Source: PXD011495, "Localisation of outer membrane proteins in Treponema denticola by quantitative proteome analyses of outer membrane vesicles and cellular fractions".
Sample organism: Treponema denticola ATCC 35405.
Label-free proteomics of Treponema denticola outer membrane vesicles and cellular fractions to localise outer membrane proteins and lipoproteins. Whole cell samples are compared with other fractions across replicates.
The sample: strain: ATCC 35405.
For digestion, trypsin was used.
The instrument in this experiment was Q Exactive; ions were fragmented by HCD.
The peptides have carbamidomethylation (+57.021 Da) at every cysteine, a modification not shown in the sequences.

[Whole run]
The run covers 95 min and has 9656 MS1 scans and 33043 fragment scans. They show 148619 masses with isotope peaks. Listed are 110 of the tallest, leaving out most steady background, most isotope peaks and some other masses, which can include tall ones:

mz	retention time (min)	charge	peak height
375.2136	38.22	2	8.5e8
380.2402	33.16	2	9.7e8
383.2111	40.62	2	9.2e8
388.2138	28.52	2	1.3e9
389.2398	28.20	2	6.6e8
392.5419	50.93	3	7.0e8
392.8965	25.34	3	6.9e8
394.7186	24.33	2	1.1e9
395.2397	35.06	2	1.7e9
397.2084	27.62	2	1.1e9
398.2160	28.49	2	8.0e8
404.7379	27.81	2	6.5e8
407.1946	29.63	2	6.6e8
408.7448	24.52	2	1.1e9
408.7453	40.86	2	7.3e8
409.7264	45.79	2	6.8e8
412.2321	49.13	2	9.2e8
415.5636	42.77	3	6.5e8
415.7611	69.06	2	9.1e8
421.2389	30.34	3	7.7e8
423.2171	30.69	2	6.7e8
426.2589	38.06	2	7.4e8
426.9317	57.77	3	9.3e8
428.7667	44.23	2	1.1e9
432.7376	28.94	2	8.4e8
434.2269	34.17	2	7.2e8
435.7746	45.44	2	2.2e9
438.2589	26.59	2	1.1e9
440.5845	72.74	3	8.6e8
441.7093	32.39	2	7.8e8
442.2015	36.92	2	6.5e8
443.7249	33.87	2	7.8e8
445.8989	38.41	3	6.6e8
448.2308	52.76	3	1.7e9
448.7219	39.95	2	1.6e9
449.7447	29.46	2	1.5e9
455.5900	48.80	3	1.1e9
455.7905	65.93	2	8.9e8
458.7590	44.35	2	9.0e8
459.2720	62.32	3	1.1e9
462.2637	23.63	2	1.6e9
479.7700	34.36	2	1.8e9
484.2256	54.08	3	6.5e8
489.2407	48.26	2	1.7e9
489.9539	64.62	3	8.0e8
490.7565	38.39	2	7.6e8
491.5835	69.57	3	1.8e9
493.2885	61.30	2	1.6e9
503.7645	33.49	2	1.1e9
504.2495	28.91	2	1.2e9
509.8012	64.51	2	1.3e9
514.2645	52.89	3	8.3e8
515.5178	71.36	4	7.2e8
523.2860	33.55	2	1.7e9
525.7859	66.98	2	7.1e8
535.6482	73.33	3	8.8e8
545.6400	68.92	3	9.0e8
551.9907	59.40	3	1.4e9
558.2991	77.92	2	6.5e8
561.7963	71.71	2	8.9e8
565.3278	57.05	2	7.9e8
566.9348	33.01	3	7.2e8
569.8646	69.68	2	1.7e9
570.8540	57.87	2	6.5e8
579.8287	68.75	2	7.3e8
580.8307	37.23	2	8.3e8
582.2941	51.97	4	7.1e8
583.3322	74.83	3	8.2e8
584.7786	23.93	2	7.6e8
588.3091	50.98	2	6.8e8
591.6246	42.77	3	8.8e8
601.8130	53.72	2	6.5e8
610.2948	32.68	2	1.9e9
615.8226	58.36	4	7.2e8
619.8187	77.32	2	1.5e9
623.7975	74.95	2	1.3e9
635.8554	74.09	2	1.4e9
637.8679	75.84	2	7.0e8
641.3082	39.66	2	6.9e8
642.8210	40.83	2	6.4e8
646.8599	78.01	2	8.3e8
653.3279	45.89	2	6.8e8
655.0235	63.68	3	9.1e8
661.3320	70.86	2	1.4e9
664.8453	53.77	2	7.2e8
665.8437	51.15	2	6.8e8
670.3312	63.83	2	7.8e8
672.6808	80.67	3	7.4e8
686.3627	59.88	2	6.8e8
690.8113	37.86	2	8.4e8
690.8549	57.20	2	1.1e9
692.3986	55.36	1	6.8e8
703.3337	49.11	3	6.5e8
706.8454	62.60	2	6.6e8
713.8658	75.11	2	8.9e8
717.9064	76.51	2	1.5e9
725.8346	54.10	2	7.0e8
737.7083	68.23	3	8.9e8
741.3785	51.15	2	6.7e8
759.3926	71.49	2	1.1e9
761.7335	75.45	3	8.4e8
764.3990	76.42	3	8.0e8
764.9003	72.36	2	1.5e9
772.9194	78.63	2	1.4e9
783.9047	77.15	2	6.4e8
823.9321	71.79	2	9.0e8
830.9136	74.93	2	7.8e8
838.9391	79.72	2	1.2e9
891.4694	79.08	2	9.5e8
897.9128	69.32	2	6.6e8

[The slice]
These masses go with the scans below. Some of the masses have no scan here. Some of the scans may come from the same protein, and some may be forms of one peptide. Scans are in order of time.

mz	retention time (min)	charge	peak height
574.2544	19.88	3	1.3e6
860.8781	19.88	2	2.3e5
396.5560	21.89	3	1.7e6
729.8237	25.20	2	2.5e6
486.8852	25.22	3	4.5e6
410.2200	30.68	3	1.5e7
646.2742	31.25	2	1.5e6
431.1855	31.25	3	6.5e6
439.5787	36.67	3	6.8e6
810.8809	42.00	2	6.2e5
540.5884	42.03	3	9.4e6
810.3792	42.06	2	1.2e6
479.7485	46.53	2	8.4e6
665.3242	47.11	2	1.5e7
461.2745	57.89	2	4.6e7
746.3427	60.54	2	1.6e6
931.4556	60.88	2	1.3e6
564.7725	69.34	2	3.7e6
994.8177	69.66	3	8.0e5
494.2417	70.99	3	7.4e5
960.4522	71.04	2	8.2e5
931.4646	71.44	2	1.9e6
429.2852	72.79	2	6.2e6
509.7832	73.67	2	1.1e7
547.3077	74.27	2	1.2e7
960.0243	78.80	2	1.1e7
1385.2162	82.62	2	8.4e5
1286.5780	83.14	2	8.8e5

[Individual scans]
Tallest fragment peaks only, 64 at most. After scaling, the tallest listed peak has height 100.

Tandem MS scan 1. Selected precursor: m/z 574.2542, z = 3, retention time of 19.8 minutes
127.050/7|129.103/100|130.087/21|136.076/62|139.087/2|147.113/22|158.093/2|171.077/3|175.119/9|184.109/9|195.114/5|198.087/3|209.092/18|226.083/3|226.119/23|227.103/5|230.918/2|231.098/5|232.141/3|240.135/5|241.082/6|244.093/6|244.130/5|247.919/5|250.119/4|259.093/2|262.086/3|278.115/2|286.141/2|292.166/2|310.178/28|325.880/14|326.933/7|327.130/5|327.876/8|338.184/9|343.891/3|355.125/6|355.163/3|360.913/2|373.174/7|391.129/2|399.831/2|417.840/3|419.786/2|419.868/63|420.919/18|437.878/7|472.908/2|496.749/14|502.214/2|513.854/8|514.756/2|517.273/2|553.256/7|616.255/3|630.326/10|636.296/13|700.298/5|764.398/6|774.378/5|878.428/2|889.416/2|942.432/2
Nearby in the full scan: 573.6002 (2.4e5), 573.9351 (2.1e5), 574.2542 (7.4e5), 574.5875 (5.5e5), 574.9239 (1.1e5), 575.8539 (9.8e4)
Explained peaks: {"y1 +K": 147.113, "y2 +Y": 310.178, "y4 +NE": 553.256, "y5 +M(+15.99)": 700.298, "y7 +NK": 942.432, "b2 +DK": 244.130, "b3 +E": 373.174, "b4 +E": 502.214, "b5 +N": 616.255, "y1-H2O": 129.103, "y1-NH3": 130.087, "y2-H2O": 292.166, "y5-CH4SO": 636.296, "y6-CH4SO": 764.398, "b2-H2O": 226.119, "b2-NH3": 227.103, "b3-H2O": 355.163, "internal M(+15.99)NE": 391.129, "imm Y": 136.076}
Putative peptide: DKEENYNKM(+15.99)NEYK
Match confidence: very high, 99%
Other candidates: none

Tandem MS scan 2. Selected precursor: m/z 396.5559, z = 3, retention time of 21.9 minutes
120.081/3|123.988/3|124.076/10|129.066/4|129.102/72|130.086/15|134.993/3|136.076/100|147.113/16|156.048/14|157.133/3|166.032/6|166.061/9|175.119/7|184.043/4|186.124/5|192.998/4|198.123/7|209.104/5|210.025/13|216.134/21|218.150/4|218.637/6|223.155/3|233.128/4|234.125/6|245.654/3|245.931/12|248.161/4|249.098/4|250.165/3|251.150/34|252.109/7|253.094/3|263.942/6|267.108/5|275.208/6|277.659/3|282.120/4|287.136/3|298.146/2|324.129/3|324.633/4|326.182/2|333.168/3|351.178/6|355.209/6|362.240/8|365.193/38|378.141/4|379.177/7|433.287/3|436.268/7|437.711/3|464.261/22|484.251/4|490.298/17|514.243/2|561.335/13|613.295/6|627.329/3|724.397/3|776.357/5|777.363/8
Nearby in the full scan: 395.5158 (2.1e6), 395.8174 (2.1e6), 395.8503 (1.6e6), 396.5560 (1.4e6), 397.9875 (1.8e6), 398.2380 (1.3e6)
Explained peaks: {"y1 +K": 147.113, "y2 +K": 275.208, "y3 +S": 362.240, "y5 +GA": 490.298, "y5 2+": 245.654, "y6 +A": 561.335, "y7 +Y": 724.397, "b2 +IH": 251.150, "b3 +N": 365.193, "b4 +V": 464.261, "b5 +Y": 627.329, "y1-H2O": 129.102, "y1-NH3": 130.086, "a2": 223.155, "a4": 436.268, "internal AG": 129.066, "internal SK-H2O": 198.123, "internal SK": 216.134, "internal HN": 252.109, "internal AGAS": 287.136, "internal HNV": 351.178, "internal HNVY": 514.243, "imm Y": 136.076}
Putative peptide: IHNVYAGASKK
Match confidence: very high, 99%
Other candidates: none

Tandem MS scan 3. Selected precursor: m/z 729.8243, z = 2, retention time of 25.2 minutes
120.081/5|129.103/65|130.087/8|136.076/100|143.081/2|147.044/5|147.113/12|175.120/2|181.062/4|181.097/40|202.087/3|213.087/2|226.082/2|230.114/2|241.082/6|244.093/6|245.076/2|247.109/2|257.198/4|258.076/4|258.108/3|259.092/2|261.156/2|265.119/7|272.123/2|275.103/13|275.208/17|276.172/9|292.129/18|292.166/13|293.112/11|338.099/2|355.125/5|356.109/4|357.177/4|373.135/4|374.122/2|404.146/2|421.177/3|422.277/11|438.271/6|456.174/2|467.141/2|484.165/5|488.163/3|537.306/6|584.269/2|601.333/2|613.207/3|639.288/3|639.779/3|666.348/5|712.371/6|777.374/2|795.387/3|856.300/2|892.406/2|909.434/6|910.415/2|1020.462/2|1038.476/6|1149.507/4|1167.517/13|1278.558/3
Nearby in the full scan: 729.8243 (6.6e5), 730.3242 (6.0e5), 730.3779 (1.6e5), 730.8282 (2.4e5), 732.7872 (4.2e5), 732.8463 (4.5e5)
Explained peaks: {"y1 +K": 147.113, "y2 +K": 275.208, "y3 +F": 422.277, "y4 +D": 537.306, "y5 +E": 666.348, "y6 +E": 795.387, "y7 +N": 909.434, "y8 +E": 1038.476, "y9 +E": 1167.517, "y9 2+": 584.269, "b2 +YQ": 292.129, "b3 +E": 421.177, "y1-H2O": 129.103, "y1-NH3": 130.087, "y2-H2O": 257.198, "y6-H2O": 777.374, "y7-NH3": 892.406, "y8-H2O": 1020.462, "y9-H2O": 1149.507, "y10-NH3": 1278.558, "y10-H2O 2+": 639.288, "y10-NH3 2+": 639.779, "b2-NH3": 275.103, "b3-NH3": 404.146, "internal EN-H2O": 226.082, "internal QE-CO": 230.114, "internal EE-H2O": 241.082, "internal EN": 244.093, "internal ED": 245.076, "internal QE": 258.108, "internal EE": 259.092, "internal FK": 276.172, "internal EEN-H2O": 355.125, "internal EED-H2O": 356.109, "internal EEN": 373.135, "internal EED": 374.122, "internal NEED": 488.163, "imm F": 120.081, "imm Y": 136.076}
Putative peptide: YQEENEEDFKK
Match confidence: very high, 99%
Other candidates: none

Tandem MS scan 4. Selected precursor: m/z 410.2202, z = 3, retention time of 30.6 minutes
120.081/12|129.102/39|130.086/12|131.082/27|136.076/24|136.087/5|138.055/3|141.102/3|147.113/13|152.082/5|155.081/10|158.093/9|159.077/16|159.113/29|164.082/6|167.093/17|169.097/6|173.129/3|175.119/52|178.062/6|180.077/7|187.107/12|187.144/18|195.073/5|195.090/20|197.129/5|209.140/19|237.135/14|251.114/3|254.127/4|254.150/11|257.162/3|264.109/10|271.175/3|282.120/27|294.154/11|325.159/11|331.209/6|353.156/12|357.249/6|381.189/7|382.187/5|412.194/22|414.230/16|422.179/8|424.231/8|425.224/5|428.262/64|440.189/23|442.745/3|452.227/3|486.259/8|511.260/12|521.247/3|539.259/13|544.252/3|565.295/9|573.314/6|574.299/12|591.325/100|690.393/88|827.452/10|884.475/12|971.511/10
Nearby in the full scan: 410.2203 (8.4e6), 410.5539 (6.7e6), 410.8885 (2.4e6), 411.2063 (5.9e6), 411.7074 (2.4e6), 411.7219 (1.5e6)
Explained peaks: {"y1 +R": 175.119, "y3 +GV": 331.209, "y4 +P": 428.262, "y5 +Y": 591.325, "y6 +V": 690.393, "y7 +H": 827.452, "y7 2+": 414.230, "y8 +G": 884.475, "y8 2+": 442.745, "y9 +S": 971.511, "y9 2+": 486.259, "y11 2+ +SA": 565.295, "b2 +VS": 187.107, "b6": 539.259, "y1-NH3": 158.093, "y2-NH3": 257.162, "y5-NH3": 574.299, "b2-H2O": 169.097, "b6-H2O": 521.247, "a2": 159.113, "a6": 511.260, "internal SA-CO": 131.082, "internal PG": 155.081, "internal SA": 159.077, "internal HV-CO": 209.140, "internal HV": 237.135, "internal PGV": 254.150, "internal SGH-H2O": 264.109, "internal SGH": 282.120, "internal GHV": 294.154, "internal ASGH": 353.156, "internal SGHV": 381.189, "imm Y": 136.076}
Putative peptide: VSASGHVYPGVR
Match confidence: very high, 99%
Other candidates: none

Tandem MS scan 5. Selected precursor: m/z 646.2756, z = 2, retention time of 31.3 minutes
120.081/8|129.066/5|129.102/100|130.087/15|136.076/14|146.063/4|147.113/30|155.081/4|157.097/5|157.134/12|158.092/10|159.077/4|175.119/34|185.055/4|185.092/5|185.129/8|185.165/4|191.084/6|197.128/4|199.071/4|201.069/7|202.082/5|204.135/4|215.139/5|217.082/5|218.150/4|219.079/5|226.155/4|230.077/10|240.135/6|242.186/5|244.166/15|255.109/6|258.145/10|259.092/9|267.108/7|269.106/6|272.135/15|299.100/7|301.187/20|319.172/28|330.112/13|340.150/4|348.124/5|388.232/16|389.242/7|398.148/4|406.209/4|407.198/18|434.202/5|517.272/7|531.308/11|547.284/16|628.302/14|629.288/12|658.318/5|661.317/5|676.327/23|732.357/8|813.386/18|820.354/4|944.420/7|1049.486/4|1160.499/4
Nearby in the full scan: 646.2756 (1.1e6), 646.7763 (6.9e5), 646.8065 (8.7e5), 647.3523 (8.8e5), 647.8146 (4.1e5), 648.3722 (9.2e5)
Explained peaks: {"y1 +R": 175.119, "y3 +SG": 319.172, "y4 +D": 434.202, "y5 +L": 547.284, "y6 +E": 676.327, "y7 +H": 813.386, "y7 2+": 407.198, "y8 +M": 944.420, "y10 +SE": 1160.499, "b2 +MS": 219.079, "b3 +E": 348.124, "y1-NH3": 158.092, "y6-H2O": 658.318, "b2-H2O": 201.069, "b3-H2O": 330.112, "a2": 191.084, "internal EMH": 398.148}
Putative peptide: MSEMHELDSGR
Match confidence: very high, 99%
Other candidates: none

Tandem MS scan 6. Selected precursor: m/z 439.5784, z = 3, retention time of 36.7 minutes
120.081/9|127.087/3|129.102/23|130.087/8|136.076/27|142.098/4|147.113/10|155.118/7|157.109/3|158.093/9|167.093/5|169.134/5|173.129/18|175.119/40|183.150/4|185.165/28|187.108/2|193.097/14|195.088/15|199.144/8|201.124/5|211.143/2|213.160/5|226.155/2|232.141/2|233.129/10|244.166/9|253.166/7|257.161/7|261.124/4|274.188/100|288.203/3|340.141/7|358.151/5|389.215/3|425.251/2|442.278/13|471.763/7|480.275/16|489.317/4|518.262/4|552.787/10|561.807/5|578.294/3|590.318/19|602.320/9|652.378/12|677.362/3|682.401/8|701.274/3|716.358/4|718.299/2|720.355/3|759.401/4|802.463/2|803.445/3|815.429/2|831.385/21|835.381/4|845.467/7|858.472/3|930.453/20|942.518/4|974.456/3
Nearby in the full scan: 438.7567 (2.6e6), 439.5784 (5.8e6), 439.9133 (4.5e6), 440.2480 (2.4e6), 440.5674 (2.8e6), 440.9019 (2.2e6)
Explained peaks: {"y1 +R": 175.119, "y2 +V": 274.188, "y3 +D": 389.215, "y4 +E": 518.262, "y6 +TT": 720.355, "y7 +D": 835.381, "y9 2+ +IR": 552.787, "y10 2+ +V": 602.320, "b2 +IV": 213.160, "y1-H2O": 157.109, "y1-NH3": 158.093, "y2-NH3": 257.161, "y8-NH3": 974.456, "a2": 185.165}
Putative peptide: IVIRDTTEDVR
Match confidence: very high, 99%
Other candidates: none

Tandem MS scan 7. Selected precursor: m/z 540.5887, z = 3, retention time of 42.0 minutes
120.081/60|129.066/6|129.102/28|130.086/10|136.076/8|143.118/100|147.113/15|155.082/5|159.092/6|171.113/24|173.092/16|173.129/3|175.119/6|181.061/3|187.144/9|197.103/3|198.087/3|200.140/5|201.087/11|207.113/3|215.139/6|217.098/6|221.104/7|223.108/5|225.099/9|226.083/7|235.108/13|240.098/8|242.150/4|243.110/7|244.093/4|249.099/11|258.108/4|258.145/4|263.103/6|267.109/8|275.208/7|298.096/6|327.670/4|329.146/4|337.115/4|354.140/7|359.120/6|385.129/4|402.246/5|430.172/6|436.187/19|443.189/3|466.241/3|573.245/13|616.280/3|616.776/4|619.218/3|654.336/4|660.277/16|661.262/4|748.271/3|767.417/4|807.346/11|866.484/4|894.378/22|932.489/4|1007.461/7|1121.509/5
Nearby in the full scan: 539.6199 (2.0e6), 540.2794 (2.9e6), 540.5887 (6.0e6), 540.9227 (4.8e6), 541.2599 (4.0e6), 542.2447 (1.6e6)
Explained peaks: {"y1 +K": 147.113, "y3 +CE": 436.187, "y4 +H": 573.245, "y5 +S": 660.277, "y6 +F": 807.346, "y7 +S": 894.378, "y8 +L": 1007.461, "y9 +N": 1121.509, "b2 +GI": 171.113, "b3 +A": 242.150, "y1-H2O": 129.102, "y1-NH3": 130.086, "y2-H2O": 258.145, "y10-H2O 2+": 616.280, "y10-NH3 2+": 616.776, "a2": 143.118, "internal AE-CO": 173.092, "internal SH-CO": 197.103, "internal AE": 201.087, "internal SF-CO": 207.113, "internal SF-H2O": 217.098, "internal SH": 225.099, "internal SF": 235.108, "internal EQ-H2O": 240.098, "internal QN": 243.110, "internal EQ": 258.108, "internal HC": 298.096, "internal AEQ": 329.146, "internal SHC": 385.129, "internal AEQN": 443.189, "imm F": 120.081}
Putative peptide: GIAEQNLSFSHCEK
Match confidence: very high, 99%
Other candidates: none

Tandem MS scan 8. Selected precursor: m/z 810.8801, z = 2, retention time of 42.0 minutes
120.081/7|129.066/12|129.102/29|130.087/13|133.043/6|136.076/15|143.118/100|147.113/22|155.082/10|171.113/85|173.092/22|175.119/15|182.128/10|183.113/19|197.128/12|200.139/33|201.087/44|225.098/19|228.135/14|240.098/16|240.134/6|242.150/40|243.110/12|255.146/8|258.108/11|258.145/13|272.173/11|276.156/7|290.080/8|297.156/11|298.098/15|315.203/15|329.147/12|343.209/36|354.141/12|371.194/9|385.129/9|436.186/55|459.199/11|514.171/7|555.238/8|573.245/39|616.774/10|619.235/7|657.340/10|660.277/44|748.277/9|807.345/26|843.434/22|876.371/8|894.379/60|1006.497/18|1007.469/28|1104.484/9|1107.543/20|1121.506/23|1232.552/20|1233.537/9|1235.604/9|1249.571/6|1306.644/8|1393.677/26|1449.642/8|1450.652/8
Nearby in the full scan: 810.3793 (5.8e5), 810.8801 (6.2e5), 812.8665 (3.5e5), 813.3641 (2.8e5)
Explained peaks: {"y1 +K": 147.113, "y2 +E": 276.156, "y3 +C": 436.186, "y4 +H": 573.245, "y5 +S": 660.277, "y6 +F": 807.345, "y7 +S": 894.379, "y8 +L": 1007.469, "y9 +N": 1121.506, "y10 +Q": 1249.571, "y12 +AE": 1449.642, "b2 +GI": 171.113, "b3 +A": 242.150, "b4 +E": 371.194, "y1-H2O": 129.102, "y1-NH3": 130.087, "y2-H2O": 258.145, "y4-H2O": 555.238, "y7-H2O": 876.371, "y9-NH3": 1104.484, "y10-NH3 2+": 616.774, "a2": 143.118, "internal AE-CO": 173.092, "internal NL-CO": 200.139, "internal AE": 201.087, "internal SH": 225.098, "internal NL": 228.135, "internal EQ-H2O": 240.098, "internal QN": 243.110, "internal EQ": 258.108, "internal CE": 290.080, "internal HC": 298.098, "internal AEQ": 329.147, "internal SHC": 385.129, "internal SFSH": 459.199, "internal SHCE": 514.171, "imm F": 120.081, "imm C(cam)": 133.043, "y12 isotope": 1450.652}
Putative peptide: GIAEQNLSFSHCEK as its M+1 isotope
Match confidence: very high, 99%
Other candidates: none

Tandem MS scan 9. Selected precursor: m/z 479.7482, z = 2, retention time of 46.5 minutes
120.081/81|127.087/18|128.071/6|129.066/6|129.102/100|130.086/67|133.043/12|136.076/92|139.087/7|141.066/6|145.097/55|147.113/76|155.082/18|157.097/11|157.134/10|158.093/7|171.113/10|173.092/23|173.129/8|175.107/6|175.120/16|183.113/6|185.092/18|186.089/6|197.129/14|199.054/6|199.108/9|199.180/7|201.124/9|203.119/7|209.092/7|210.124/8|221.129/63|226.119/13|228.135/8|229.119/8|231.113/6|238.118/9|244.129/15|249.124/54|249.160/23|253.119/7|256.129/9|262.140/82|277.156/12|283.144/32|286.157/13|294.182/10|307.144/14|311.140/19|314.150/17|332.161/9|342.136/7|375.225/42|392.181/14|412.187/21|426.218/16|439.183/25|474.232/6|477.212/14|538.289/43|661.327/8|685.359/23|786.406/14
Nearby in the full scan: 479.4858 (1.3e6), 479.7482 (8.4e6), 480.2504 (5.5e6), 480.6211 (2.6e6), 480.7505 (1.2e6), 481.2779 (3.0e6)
Explained peaks: {"y1 +K": 147.113, "y2 +D": 262.140, "y3 +L": 375.225, "y4 +Y": 538.289, "y5 +F": 685.359, "y6 +T": 786.406, "b2 +AT": 173.092, "y1-H2O": 129.102, "y1-NH3": 130.086, "y2-H2O": 244.129, "b2-H2O": 155.082, "b3-H2O": 256.129, "a2": 145.097, "internal LD-CO": 201.124, "internal TF-CO": 221.129, "internal LD": 229.119, "internal TF-H2O": 231.113, "internal TF": 249.124, "internal YL-CO": 249.160, "internal YL": 277.156, "internal FY-CO": 283.144, "internal FY": 311.140, "internal YLD": 392.181, "internal TFY": 412.187, "imm F": 120.081, "imm Y": 136.076}
Putative peptide: ATTFYLDK
Match confidence: very high, 99%
Other candidates: none

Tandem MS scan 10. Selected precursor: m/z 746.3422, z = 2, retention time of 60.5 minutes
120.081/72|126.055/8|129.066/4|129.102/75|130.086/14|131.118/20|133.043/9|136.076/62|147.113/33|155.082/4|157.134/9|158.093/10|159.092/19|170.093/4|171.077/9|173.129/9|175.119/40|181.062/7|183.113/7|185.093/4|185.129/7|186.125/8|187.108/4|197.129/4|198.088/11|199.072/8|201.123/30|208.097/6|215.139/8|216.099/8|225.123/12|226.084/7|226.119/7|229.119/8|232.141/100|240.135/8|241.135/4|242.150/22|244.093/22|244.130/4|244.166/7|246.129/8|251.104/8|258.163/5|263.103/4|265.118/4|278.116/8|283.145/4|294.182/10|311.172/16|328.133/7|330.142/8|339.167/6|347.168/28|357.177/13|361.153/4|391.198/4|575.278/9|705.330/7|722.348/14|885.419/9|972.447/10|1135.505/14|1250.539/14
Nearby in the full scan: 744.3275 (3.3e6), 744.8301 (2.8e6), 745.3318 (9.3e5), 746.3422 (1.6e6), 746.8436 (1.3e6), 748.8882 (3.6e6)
Explained peaks: {"y1 +R": 175.119, "y2 +G": 232.141, "y3 +N(+0.98)": 347.168, "y5 +VE": 575.278, "y6 +F": 722.348, "y7 +Y": 885.419, "y8 +S": 972.447, "y9 +Y": 1135.505, "y10 +D": 1250.539, "b2 +IQ": 242.150, "b3 +D": 357.177, "y1-NH3": 158.093, "y3-NH3": 330.142, "b2-NH3": 225.123, "b3-H2O": 339.167, "internal VE-CO": 201.123, "internal QD-CO": 216.099, "internal VE": 229.119, "internal QD": 244.093, "internal YS": 251.104, "imm F": 120.081, "imm Y": 136.076}
Putative peptide: IQDYSYFVEN(+0.98)GR
Match confidence: very high, 99%
Other candidates: none

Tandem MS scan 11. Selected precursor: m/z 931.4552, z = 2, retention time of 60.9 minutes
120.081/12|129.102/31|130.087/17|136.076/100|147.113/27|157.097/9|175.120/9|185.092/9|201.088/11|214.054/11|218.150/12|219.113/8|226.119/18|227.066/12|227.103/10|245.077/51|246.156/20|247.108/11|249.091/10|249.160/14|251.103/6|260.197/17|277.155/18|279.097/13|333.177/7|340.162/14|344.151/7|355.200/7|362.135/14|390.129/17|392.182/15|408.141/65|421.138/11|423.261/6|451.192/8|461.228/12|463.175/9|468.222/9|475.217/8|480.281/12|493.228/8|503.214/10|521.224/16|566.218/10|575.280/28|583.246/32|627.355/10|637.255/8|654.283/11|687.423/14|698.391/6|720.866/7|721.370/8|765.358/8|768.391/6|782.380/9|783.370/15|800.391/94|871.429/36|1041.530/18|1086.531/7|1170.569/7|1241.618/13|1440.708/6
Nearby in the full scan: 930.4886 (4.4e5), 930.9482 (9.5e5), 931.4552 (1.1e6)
Explained peaks: {"y1 +K": 147.113, "y2 +A": 218.150, "y3 +D": 333.177, "y6 +NGA": 575.280, "y8 +PQ": 800.391, "y9 +A": 871.429, "y11 +GI": 1041.530, "y12 +E": 1170.569, "y13 +A": 1241.618, "b2 +ED": 245.077, "b3 +Y": 408.141, "b4 +L": 521.224, "y1-H2O": 129.102, "y1-NH3": 130.087, "y8-H2O": 782.380, "y8-NH3": 783.370, "b2-H2O": 227.066, "b3-H2O": 390.129, "b4-H2O": 503.214, "a4": 493.228, "internal AE": 201.088, "internal PQ": 226.119, "internal YL-CO": 249.160, "internal DY-CO": 251.103, "internal YL": 277.155, "internal DY": 279.097, "internal PQN": 340.162, "internal DYL": 392.182, "internal PQNGA": 468.222, "internal PQNGAD": 583.246, "imm Y": 136.076}
Putative peptide: EDYLVAEGIAPQNGADAK as its M+1 isotope
Match confidence: very high, 99%
Other candidates: none

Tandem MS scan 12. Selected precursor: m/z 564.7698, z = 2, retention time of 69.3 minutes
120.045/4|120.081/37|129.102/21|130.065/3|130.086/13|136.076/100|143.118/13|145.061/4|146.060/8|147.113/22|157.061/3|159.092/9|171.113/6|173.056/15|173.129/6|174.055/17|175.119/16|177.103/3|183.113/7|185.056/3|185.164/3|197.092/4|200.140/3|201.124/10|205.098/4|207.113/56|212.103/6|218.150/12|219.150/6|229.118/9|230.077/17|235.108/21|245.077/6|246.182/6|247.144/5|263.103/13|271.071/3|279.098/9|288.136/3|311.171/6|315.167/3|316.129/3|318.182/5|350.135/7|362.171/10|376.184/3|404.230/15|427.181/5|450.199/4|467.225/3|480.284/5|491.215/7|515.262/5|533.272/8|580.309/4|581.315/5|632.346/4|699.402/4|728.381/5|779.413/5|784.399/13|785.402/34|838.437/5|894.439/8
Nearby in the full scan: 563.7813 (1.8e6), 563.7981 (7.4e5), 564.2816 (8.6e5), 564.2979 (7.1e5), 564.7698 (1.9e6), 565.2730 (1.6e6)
Explained peaks: {"y1 +K": 147.113, "y2 +A": 218.150, "y3 +W": 404.230, "y4 +E": 533.272, "y5 +V": 632.346, "y6 +F": 779.413, "y7 +D": 894.439, "b2 +AY": 235.108, "b3 +D": 350.135, "y1-H2O": 129.102, "y1-NH3": 130.086, "y2-H2O": 200.140, "y2-NH3": 201.124, "y4-H2O": 515.262, "a2": 207.113, "internal FV-CO": 219.150, "internal VE": 229.118, "internal FV": 247.144, "internal DF": 263.103, "internal YD": 279.098, "internal EW-CO": 288.136, "internal EW": 316.129, "internal DFV": 362.171, "internal DFVE": 491.215, "imm F": 120.081, "imm Y": 136.076, "imm W": 159.092}
Putative peptide: AYDFVEWAK
Match confidence: very high, 99%
Other candidates: none

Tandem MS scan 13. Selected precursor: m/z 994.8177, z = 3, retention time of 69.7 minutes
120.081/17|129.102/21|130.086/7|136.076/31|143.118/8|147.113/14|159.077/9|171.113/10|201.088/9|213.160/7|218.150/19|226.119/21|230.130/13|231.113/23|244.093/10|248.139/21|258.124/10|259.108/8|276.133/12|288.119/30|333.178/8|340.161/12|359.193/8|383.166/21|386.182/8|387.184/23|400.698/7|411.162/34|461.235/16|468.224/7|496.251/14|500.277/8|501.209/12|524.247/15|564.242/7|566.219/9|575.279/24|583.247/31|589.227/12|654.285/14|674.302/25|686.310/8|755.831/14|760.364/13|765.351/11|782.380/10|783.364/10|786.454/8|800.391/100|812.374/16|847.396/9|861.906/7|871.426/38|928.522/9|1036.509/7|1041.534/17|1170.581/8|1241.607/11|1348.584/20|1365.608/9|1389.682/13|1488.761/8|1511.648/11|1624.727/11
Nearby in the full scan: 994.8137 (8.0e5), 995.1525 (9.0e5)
Explained peaks: {"y1 +K": 147.113, "y2 +A": 218.150, "y3 +D": 333.178, "y5 +GA": 461.235, "y6 +N": 575.279, "y8 +PQ": 800.391, "y8 2+": 400.698, "y9 +A": 871.426, "y11 +GI": 1041.534, "y12 +E": 1170.581, "y13 +A": 1241.607, "b2 +QF": 276.133, "b11": 1365.608, "y1-H2O": 129.102, "y1-NH3": 130.086, "y4-NH3": 387.184, "y7-NH3": 686.310, "y8-H2O": 782.380, "y8-NH3": 783.364, "b2-H2O": 258.124, "b2-NH3": 259.108, "b3-H2O": 386.182, "b4-H2O": 501.209, "b5-NH3": 589.227, "b11-NH3": 1348.584, "b11-H2O 2+": 674.302, "b12-NH3": 1511.648, "b12-H2O 2+": 755.831, "b13-NH3": 1624.727, "b13-H2O 2+": 812.374, "b14-H2O 2+": 861.906, "a2": 248.139, "internal VA-CO": 143.118, "internal VA": 171.113, "internal AE": 201.088, "internal LV": 213.160, "internal PQ": 226.119, "internal QD": 244.093, "internal PQN": 340.161, "internal YRED": 564.242, "internal PQNGAD": 583.247, "internal PVYRED": 760.364, "imm F": 120.081, "imm Y": 136.076}
Putative peptide: QFQDSPVYREDYLVAEGIAPQNGADAK as its M+1 isotope
Match confidence: high, 90%
Other candidates: none

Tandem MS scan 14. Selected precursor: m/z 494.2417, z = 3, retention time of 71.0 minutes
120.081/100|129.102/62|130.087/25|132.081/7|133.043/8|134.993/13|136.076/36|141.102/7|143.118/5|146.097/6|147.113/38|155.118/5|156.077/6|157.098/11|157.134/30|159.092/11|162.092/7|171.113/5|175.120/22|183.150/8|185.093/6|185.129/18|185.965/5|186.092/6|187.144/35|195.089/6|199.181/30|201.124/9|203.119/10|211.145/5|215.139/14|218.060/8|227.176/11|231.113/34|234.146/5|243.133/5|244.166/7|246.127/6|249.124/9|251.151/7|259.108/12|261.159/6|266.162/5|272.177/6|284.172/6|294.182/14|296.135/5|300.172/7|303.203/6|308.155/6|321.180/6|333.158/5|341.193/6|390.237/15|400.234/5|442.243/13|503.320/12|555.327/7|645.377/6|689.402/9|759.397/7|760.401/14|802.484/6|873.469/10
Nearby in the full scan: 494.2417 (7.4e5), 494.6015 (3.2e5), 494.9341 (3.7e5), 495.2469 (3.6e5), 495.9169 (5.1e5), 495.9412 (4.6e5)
Explained peaks: {"y1 +K": 147.113, "y2 +H": 284.172, "y3 +G": 341.193, "y4 +T": 442.243, "y5 +L": 555.327, "y8 +GNF": 873.469, "y1-H2O": 129.102, "y1-NH3": 130.087, "y2-H2O": 266.162, "b2-H2O": 259.108, "a2": 249.124, "internal TGH": 296.135, "imm F": 120.081, "imm C(cam)": 133.043}
Putative peptide: EFGCLGNFLTGHK as its M+1 isotope
Match confidence: very high, 99%
Other candidates: none

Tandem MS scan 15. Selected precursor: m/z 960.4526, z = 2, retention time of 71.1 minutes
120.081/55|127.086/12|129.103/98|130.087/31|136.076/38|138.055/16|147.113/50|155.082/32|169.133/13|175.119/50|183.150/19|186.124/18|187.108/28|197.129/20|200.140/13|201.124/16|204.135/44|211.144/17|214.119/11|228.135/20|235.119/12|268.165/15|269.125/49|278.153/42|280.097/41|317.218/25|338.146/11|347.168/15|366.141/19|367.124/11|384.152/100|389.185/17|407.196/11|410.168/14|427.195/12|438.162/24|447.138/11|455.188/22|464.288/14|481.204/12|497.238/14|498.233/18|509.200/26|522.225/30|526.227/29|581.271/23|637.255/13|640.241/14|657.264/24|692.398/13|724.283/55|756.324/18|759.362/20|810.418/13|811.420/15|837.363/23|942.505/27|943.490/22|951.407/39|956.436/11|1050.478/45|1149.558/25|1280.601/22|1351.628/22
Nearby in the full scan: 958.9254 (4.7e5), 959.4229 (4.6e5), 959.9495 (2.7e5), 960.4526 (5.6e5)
Explained peaks: {"y1 +K": 147.113, "y2 +M": 278.153, "y3 +E": 407.196, "y4 +D": 522.225, "y5 +D": 637.255, "y6 +S": 724.283, "y7 +I": 837.363, "y8 +N": 951.407, "y9 +V": 1050.478, "y10 +V": 1149.558, "y11 +M": 1280.601, "y12 +A": 1351.628, "b2 +IP": 211.144, "b3 +G": 268.165, "b5 +ND": 497.238, "y1-H2O": 129.103, "y1-NH3": 130.087, "y3-H2O": 389.185, "a2": 183.150, "internal PGN": 269.125, "internal PGND": 384.152, "internal SDDE": 447.138, "internal PGNDA": 455.188, "internal PGNDAA": 526.227}
Putative peptide: IPGNDAAMVVNISDDEMK as its M+1 isotope
Match confidence: very high, 99%
Other candidates: none

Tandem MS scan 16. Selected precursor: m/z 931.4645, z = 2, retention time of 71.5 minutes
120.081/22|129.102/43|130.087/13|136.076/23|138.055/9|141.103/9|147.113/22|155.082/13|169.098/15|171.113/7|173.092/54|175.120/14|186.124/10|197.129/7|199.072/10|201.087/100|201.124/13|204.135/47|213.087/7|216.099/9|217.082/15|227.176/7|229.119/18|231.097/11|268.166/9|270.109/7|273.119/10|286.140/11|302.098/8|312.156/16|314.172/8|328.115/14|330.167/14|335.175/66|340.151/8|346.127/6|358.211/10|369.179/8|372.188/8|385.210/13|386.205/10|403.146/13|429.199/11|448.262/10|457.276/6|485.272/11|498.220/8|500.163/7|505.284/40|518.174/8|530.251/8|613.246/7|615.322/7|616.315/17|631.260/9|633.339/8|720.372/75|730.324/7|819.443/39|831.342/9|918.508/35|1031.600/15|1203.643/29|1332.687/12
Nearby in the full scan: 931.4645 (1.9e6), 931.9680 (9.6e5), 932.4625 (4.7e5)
Explained peaks: {"y1 +K": 147.113, "y2 +G": 204.135, "y3 +M": 335.175, "y4 +I": 448.262, "y5 +G": 505.284, "y6 +Q": 633.339, "y7 +S": 720.372, "y8 +V": 819.443, "y9 +V": 918.508, "y10 +I": 1031.600, "y12 +GD": 1203.643, "y13 +E": 1332.687, "b2 +AE": 201.087, "b3 +L": 314.172, "b4 +D": 429.199, "b5 +T": 530.251, "b8 +EGD": 831.342, "y1-H2O": 129.102, "y1-NH3": 130.087, "y2-H2O": 186.124, "y6-NH3": 616.315, "a2": 173.092, "internal GI": 171.113, "internal DT-H2O": 199.072, "internal LD-CO": 201.124, "internal TE-H2O": 213.087, "internal SQ": 216.099, "internal DT": 217.082, "internal LD": 229.119, "internal TE": 231.097, "internal SQG": 273.119, "internal GDI": 286.140, "internal EGD": 302.098, "internal LDT-H2O": 312.156, "internal DTE-H2O": 328.115, "internal LDT": 330.167, "internal DTE": 346.127, "internal VSQG": 372.188, "internal GDIV": 385.210, "internal SQGI": 386.205, "internal DTEG": 403.146}
Putative peptide: AELDTEGDIVVSQGIMGK
Match confidence: very high, 99%
Other candidates: none

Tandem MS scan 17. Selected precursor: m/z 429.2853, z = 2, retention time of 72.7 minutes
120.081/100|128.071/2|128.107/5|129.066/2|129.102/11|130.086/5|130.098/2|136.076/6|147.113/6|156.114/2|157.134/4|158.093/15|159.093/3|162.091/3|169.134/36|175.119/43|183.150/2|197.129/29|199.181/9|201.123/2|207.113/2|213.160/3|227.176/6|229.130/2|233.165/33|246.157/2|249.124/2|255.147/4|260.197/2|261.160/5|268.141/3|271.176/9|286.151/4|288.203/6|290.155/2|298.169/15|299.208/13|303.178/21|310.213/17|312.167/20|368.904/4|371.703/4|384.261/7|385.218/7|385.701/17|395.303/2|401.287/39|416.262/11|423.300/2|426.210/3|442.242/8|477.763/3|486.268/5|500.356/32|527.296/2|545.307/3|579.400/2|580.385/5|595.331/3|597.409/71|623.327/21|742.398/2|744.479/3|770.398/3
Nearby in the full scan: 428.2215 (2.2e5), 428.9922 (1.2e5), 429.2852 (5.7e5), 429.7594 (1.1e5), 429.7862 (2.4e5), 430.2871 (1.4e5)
Explained peaks: {"y1 +R": 175.119, "y2 +I": 288.203, "y3 +L": 401.287, "y4 +V": 500.356, "y5 +P": 597.409, "y5 2+": 299.208, "y6 +F": 744.479, "b2 +IF": 261.160, "y1-NH3": 158.093, "y2-NH3": 271.176, "y3-NH3": 384.261, "y5-NH3": 580.385, "a2": 233.165, "internal PV-CO": 169.134, "internal PV": 197.129, "internal LI-CO": 199.181, "internal VL": 213.160, "internal LI": 227.176, "internal PVL": 310.213, "internal PVLI": 423.300, "imm F": 120.081}
Putative peptide: IFPVLIR
Match confidence: very high, 99%
Other candidates: none
Probable second peptide in the scan: RLDTHFLALTELGAR (4+), giving y2 246.157, y3 303.178, b3 385.218, y4 416.262, b4 486.268, y5 545.307, b5 623.327, b6 770.398

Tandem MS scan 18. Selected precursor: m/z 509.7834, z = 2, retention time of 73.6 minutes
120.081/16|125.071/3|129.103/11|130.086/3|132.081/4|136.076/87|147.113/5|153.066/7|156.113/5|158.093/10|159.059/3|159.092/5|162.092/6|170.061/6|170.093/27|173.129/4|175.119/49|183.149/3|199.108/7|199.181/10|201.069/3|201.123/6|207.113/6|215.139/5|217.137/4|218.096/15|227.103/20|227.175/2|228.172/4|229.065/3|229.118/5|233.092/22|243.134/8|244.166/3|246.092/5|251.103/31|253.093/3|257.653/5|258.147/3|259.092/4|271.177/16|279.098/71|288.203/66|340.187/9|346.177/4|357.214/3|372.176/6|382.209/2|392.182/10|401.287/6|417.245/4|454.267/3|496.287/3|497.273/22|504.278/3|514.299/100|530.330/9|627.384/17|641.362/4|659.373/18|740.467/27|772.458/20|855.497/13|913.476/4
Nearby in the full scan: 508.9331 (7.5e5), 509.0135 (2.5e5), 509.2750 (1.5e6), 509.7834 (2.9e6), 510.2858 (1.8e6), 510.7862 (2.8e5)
Explained peaks: {"y1 +R": 175.119, "y2 +L": 288.203, "y3 +E": 417.245, "y4 +P": 514.299, "y4 2+": 257.653, "y5 +I": 627.384, "y6 +L": 740.467, "y7 +D": 855.497, "b2 +YD": 279.098, "b3 +L": 392.182, "y1-NH3": 158.093, "y2-NH3": 271.177, "y4-H2O": 496.287, "y4-NH3": 497.273, "a2": 251.103, "internal PE-CO": 199.108, "internal LI-CO": 199.181, "internal DL-CO": 201.123, "internal EL-CO": 215.139, "internal PE": 227.103, "internal LI": 227.175, "internal DL": 229.118, "internal EL": 243.134, "internal IPE": 340.187, "imm Y": 136.076}
Putative peptide: YDLIPELR
Match confidence: very high, 99%
Other candidates: none

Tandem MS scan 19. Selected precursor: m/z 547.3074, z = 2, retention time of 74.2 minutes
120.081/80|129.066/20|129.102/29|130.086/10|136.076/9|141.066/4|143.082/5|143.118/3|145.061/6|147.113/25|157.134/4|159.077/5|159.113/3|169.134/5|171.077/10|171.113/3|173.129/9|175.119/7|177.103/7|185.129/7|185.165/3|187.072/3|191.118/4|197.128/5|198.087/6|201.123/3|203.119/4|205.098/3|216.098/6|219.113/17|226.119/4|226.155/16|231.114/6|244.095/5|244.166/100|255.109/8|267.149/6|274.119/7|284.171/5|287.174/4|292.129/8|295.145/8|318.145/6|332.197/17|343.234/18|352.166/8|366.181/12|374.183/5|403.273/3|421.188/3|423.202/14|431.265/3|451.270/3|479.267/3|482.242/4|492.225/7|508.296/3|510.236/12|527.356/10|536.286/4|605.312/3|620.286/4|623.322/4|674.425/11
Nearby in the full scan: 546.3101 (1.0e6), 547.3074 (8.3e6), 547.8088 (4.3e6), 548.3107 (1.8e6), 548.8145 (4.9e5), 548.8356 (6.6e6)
Explained peaks: {"y1 +K": 147.113, "y2 +P": 244.166, "y3 +V": 343.234, "y5 +AI": 527.356, "y6 +F": 674.425, "b2 +GA": 129.066, "b3 +S": 216.098, "y1-H2O": 129.102, "y1-NH3": 130.086, "y2-H2O": 226.155, "b3-H2O": 198.087, "b4-H2O": 255.109, "b7-H2O": 620.286, "internal AS-H2O": 141.066, "internal SG": 145.061, "internal AI-CO": 157.134, "internal AS": 159.077, "internal VP-CO": 169.134, "internal GF-CO": 177.103, "internal AI": 185.129, "internal FA-CO": 191.118, "internal VP": 197.128, "internal GF": 205.098, "internal FA": 219.113, "internal FF-CO": 267.149, "internal SGF-H2O": 274.119, "internal SGF": 292.129, "internal FF": 295.145, "internal FAI": 332.197, "internal GFF": 352.166, "internal FFA": 366.181, "internal GFFA": 423.202, "internal FAIV": 431.265, "internal FFAI": 479.267, "imm F": 120.081}
Putative peptide: GASGFFAIVPK
Match confidence: very high, 99%
Other candidates: none

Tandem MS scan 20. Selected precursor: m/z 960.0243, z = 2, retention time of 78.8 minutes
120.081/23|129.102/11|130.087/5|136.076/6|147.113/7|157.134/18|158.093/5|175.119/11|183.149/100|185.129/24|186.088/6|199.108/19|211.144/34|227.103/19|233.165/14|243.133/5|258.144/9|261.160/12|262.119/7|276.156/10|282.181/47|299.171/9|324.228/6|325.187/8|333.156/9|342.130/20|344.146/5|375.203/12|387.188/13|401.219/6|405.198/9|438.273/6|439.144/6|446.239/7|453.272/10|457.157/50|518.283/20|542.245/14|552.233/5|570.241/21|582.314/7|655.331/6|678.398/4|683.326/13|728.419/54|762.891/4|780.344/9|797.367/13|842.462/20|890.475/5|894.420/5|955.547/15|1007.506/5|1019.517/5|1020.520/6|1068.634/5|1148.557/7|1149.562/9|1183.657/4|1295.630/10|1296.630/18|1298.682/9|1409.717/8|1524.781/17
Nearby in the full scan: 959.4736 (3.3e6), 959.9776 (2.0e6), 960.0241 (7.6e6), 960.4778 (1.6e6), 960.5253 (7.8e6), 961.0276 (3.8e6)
Explained peaks: {"y1 +K": 147.113, "y2 +E": 276.156, "y3 +E": 405.198, "y4 +L": 518.283, "y6 +PI": 728.419, "y7 +N": 842.462, "y8 +L": 955.547, "y9 +I": 1068.634, "y10 +D": 1183.657, "y11 +D": 1298.682, "y13 +PE": 1524.781, "y13 2+": 762.891, "b2 +AL": 185.129, "b3 +P": 282.181, "y1-H2O": 129.102, "y1-NH3": 130.087, "y2-H2O": 258.144, "y3-H2O": 387.188, "y12-H2O": 1409.717, "a2": 157.134, "internal LPI": 324.228, "internal LNP": 325.187, "internal PED": 342.130, "internal DDI": 344.146, "internal ILNP": 438.273, "internal PILE": 453.272, "internal PEDD": 457.157, "internal PEDDI": 570.241, "internal PILEE": 582.314, "internal PEDDIL": 683.326}
Putative peptide: ALPIPEDDILNPILEEK
Match confidence: very high, 99%
Other candidates: none

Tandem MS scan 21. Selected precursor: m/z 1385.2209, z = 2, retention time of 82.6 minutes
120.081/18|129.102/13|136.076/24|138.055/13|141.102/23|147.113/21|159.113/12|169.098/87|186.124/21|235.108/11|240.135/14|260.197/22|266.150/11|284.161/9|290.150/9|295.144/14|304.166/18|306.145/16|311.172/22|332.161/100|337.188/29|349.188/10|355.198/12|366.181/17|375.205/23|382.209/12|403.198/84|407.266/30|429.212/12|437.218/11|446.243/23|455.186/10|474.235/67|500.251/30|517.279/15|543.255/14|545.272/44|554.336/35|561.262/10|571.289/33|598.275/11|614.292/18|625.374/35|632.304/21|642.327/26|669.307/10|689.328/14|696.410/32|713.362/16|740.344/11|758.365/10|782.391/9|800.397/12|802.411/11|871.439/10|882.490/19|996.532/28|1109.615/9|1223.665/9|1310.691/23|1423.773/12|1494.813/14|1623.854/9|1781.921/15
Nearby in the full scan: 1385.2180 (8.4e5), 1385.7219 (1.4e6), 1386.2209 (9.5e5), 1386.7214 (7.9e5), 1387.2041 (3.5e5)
Explained peaks: {"y1 +K": 147.113, "y2 +I": 260.197, "y3 +F": 407.266, "y4 +F": 554.336, "y5 +A": 625.374, "y6 +A": 696.410, "y7 +W": 882.490, "y8 +N": 996.532, "y9 +I": 1109.615, "y10 +N": 1223.665, "y11 +S": 1310.691, "y12 +L": 1423.773, "y13 +A": 1494.813, "y14 +E": 1623.854, "y16 +SA": 1781.921, "b3 +SVP": 284.161, "b4 +A": 355.198, "y1-H2O": 129.102, "b2-H2O": 169.098, "b3-H2O": 266.150, "b4-H2O": 337.188, "b5-H2O": 500.251, "b6-H2O": 571.289, "b7-H2O": 642.327, "b8-H2O": 713.362, "b9-H2O": 800.397, "a2": 159.113, "internal AY": 235.108, "internal AAF": 290.150, "internal FF": 295.144, "internal AYA": 306.145, "internal PAY": 332.161, "internal AFF": 366.181, "internal PAYA": 403.198, "internal SNIN": 429.212, "internal AAFF": 437.218, "internal PAYAA": 474.235, "internal PAYAAA": 545.272, "imm F": 120.081, "imm Y": 136.076}
Putative peptide: SVPAYAAASGLSAEALSNINWAAFFIK
Match confidence: very high, 99%
Other candidates: none

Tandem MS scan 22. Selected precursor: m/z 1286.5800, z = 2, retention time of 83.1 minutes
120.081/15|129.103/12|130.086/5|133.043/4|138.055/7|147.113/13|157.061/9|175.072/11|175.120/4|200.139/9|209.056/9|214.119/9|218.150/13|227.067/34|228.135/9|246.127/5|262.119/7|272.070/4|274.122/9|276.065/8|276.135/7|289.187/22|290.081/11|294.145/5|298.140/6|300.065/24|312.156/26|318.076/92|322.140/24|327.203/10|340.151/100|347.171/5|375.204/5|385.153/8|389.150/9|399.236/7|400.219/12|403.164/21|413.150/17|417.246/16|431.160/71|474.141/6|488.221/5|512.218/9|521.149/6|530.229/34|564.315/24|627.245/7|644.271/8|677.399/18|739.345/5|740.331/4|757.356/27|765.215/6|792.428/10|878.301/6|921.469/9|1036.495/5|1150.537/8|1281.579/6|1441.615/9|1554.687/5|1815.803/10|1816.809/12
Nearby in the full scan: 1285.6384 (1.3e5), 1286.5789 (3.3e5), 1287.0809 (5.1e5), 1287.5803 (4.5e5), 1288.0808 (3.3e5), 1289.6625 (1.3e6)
Explained peaks: none
Putative peptide: unknown

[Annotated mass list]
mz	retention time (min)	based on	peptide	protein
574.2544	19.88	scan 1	DKEENYNKM(+15.99)NEYK	RNA-binding protein KhpB N-terminal domain-containing protein (Q73J93)
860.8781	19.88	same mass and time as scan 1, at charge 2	DKEENYNKM(+15.99)NEYK	RNA-binding protein KhpB N-terminal domain-containing protein (Q73J93)
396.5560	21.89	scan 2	IHNVYAGASKK	Conserved domain protein (Q73RG7)
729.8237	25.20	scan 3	YQEENEEDFKK	RNA-binding protein KhpB N-terminal domain-containing protein (Q73J93)
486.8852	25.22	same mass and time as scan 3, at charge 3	YQEENEEDFKK	RNA-binding protein KhpB N-terminal domain-containing protein (Q73J93)
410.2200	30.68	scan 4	VSASGHVYPGVR	RNA-binding protein KhpB N-terminal domain-containing protein (Q73J93)
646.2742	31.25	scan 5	MSEMHELDSGR	RNA-binding protein KhpB N-terminal domain-containing protein (Q73J93)
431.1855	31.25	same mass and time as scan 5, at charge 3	MSEMHELDSGR	RNA-binding protein KhpB N-terminal domain-containing protein (Q73J93)
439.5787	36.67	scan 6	IVIRDTTEDVR	RNA-binding protein KhpB N-terminal domain-containing protein (Q73J93)
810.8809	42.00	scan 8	GIAEQNLSFSHCEK as its M+1 isotope	Conserved domain protein (Q73RG7)
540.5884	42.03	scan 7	GIAEQNLSFSHCEK	Conserved domain protein (Q73RG7)
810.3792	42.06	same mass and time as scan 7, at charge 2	GIAEQNLSFSHCEK	Conserved domain protein (Q73RG7)
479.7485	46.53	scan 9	ATTFYLDK	RNA-binding protein KhpB N-terminal domain-containing protein (Q73J93)
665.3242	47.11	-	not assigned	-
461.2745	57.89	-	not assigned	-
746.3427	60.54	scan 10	IQDYSYFVEN(+0.98)GR	Conserved domain protein (Q73RG7)
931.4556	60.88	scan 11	EDYLVAEGIAPQNGADAK as its M+1 isotope	RNA-binding protein KhpB N-terminal domain-containing protein (Q73J93)
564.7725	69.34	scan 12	AYDFVEWAK	Conserved domain protein (Q73RG7)
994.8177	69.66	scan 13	QFQDSPVYREDYLVAEGIAPQNGADAK as its M+1 isotope	RNA-binding protein KhpB N-terminal domain-containing protein (Q73J93)
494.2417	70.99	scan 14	EFGCLGNFLTGHK as its M+1 isotope	Conserved domain protein (Q73RG7)
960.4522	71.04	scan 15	IPGNDAAMVVNISDDEMK as its M+1 isotope	RNA-binding protein KhpB N-terminal domain-containing protein (Q73J93)
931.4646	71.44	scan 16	AELDTEGDIVVSQGIMGK	RNA-binding protein KhpB N-terminal domain-containing protein (Q73J93)
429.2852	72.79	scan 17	IFPVLIR	Conserved domain protein (Q73RG7)
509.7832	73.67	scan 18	YDLIPELR	Conserved domain protein (Q73RG7)
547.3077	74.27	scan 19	GASGFFAIVPK	RNA-binding protein KhpB N-terminal domain-containing protein (Q73J93)
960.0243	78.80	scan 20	ALPIPEDDILNPILEEK	RNA-binding protein KhpB N-terminal domain-containing protein (Q73J93)
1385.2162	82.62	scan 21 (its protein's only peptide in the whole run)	SVPAYAAASGLSAEALSNINWAAFFIK	Formate/nitrite transporter (Q73P01) (rests on one peptide)
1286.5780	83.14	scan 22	not assigned	-

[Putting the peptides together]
- Scans 1, 3, 4, 5, 6, 9, 11, 13, 15, 16, 19 and 20: 12 peptides of RNA-binding protein KhpB N-terminal domain-containing protein (TDE_2682, Q73J93). These scans cover residues 11-21, 57-67, 144-160, 173-190, 230-256, 407-424, 554-566, 596-618, 623-630 and 638-648 of its 656 residues.
- Scans 2, 7, 8, 10, 12, 14, 17 and 18: 7 peptides of Conserved domain protein (TDE_0121, Q73RG7). These scans cover residues 107-113, 195-216, 296-308, 312-323 and 385-404 of its 521 residues.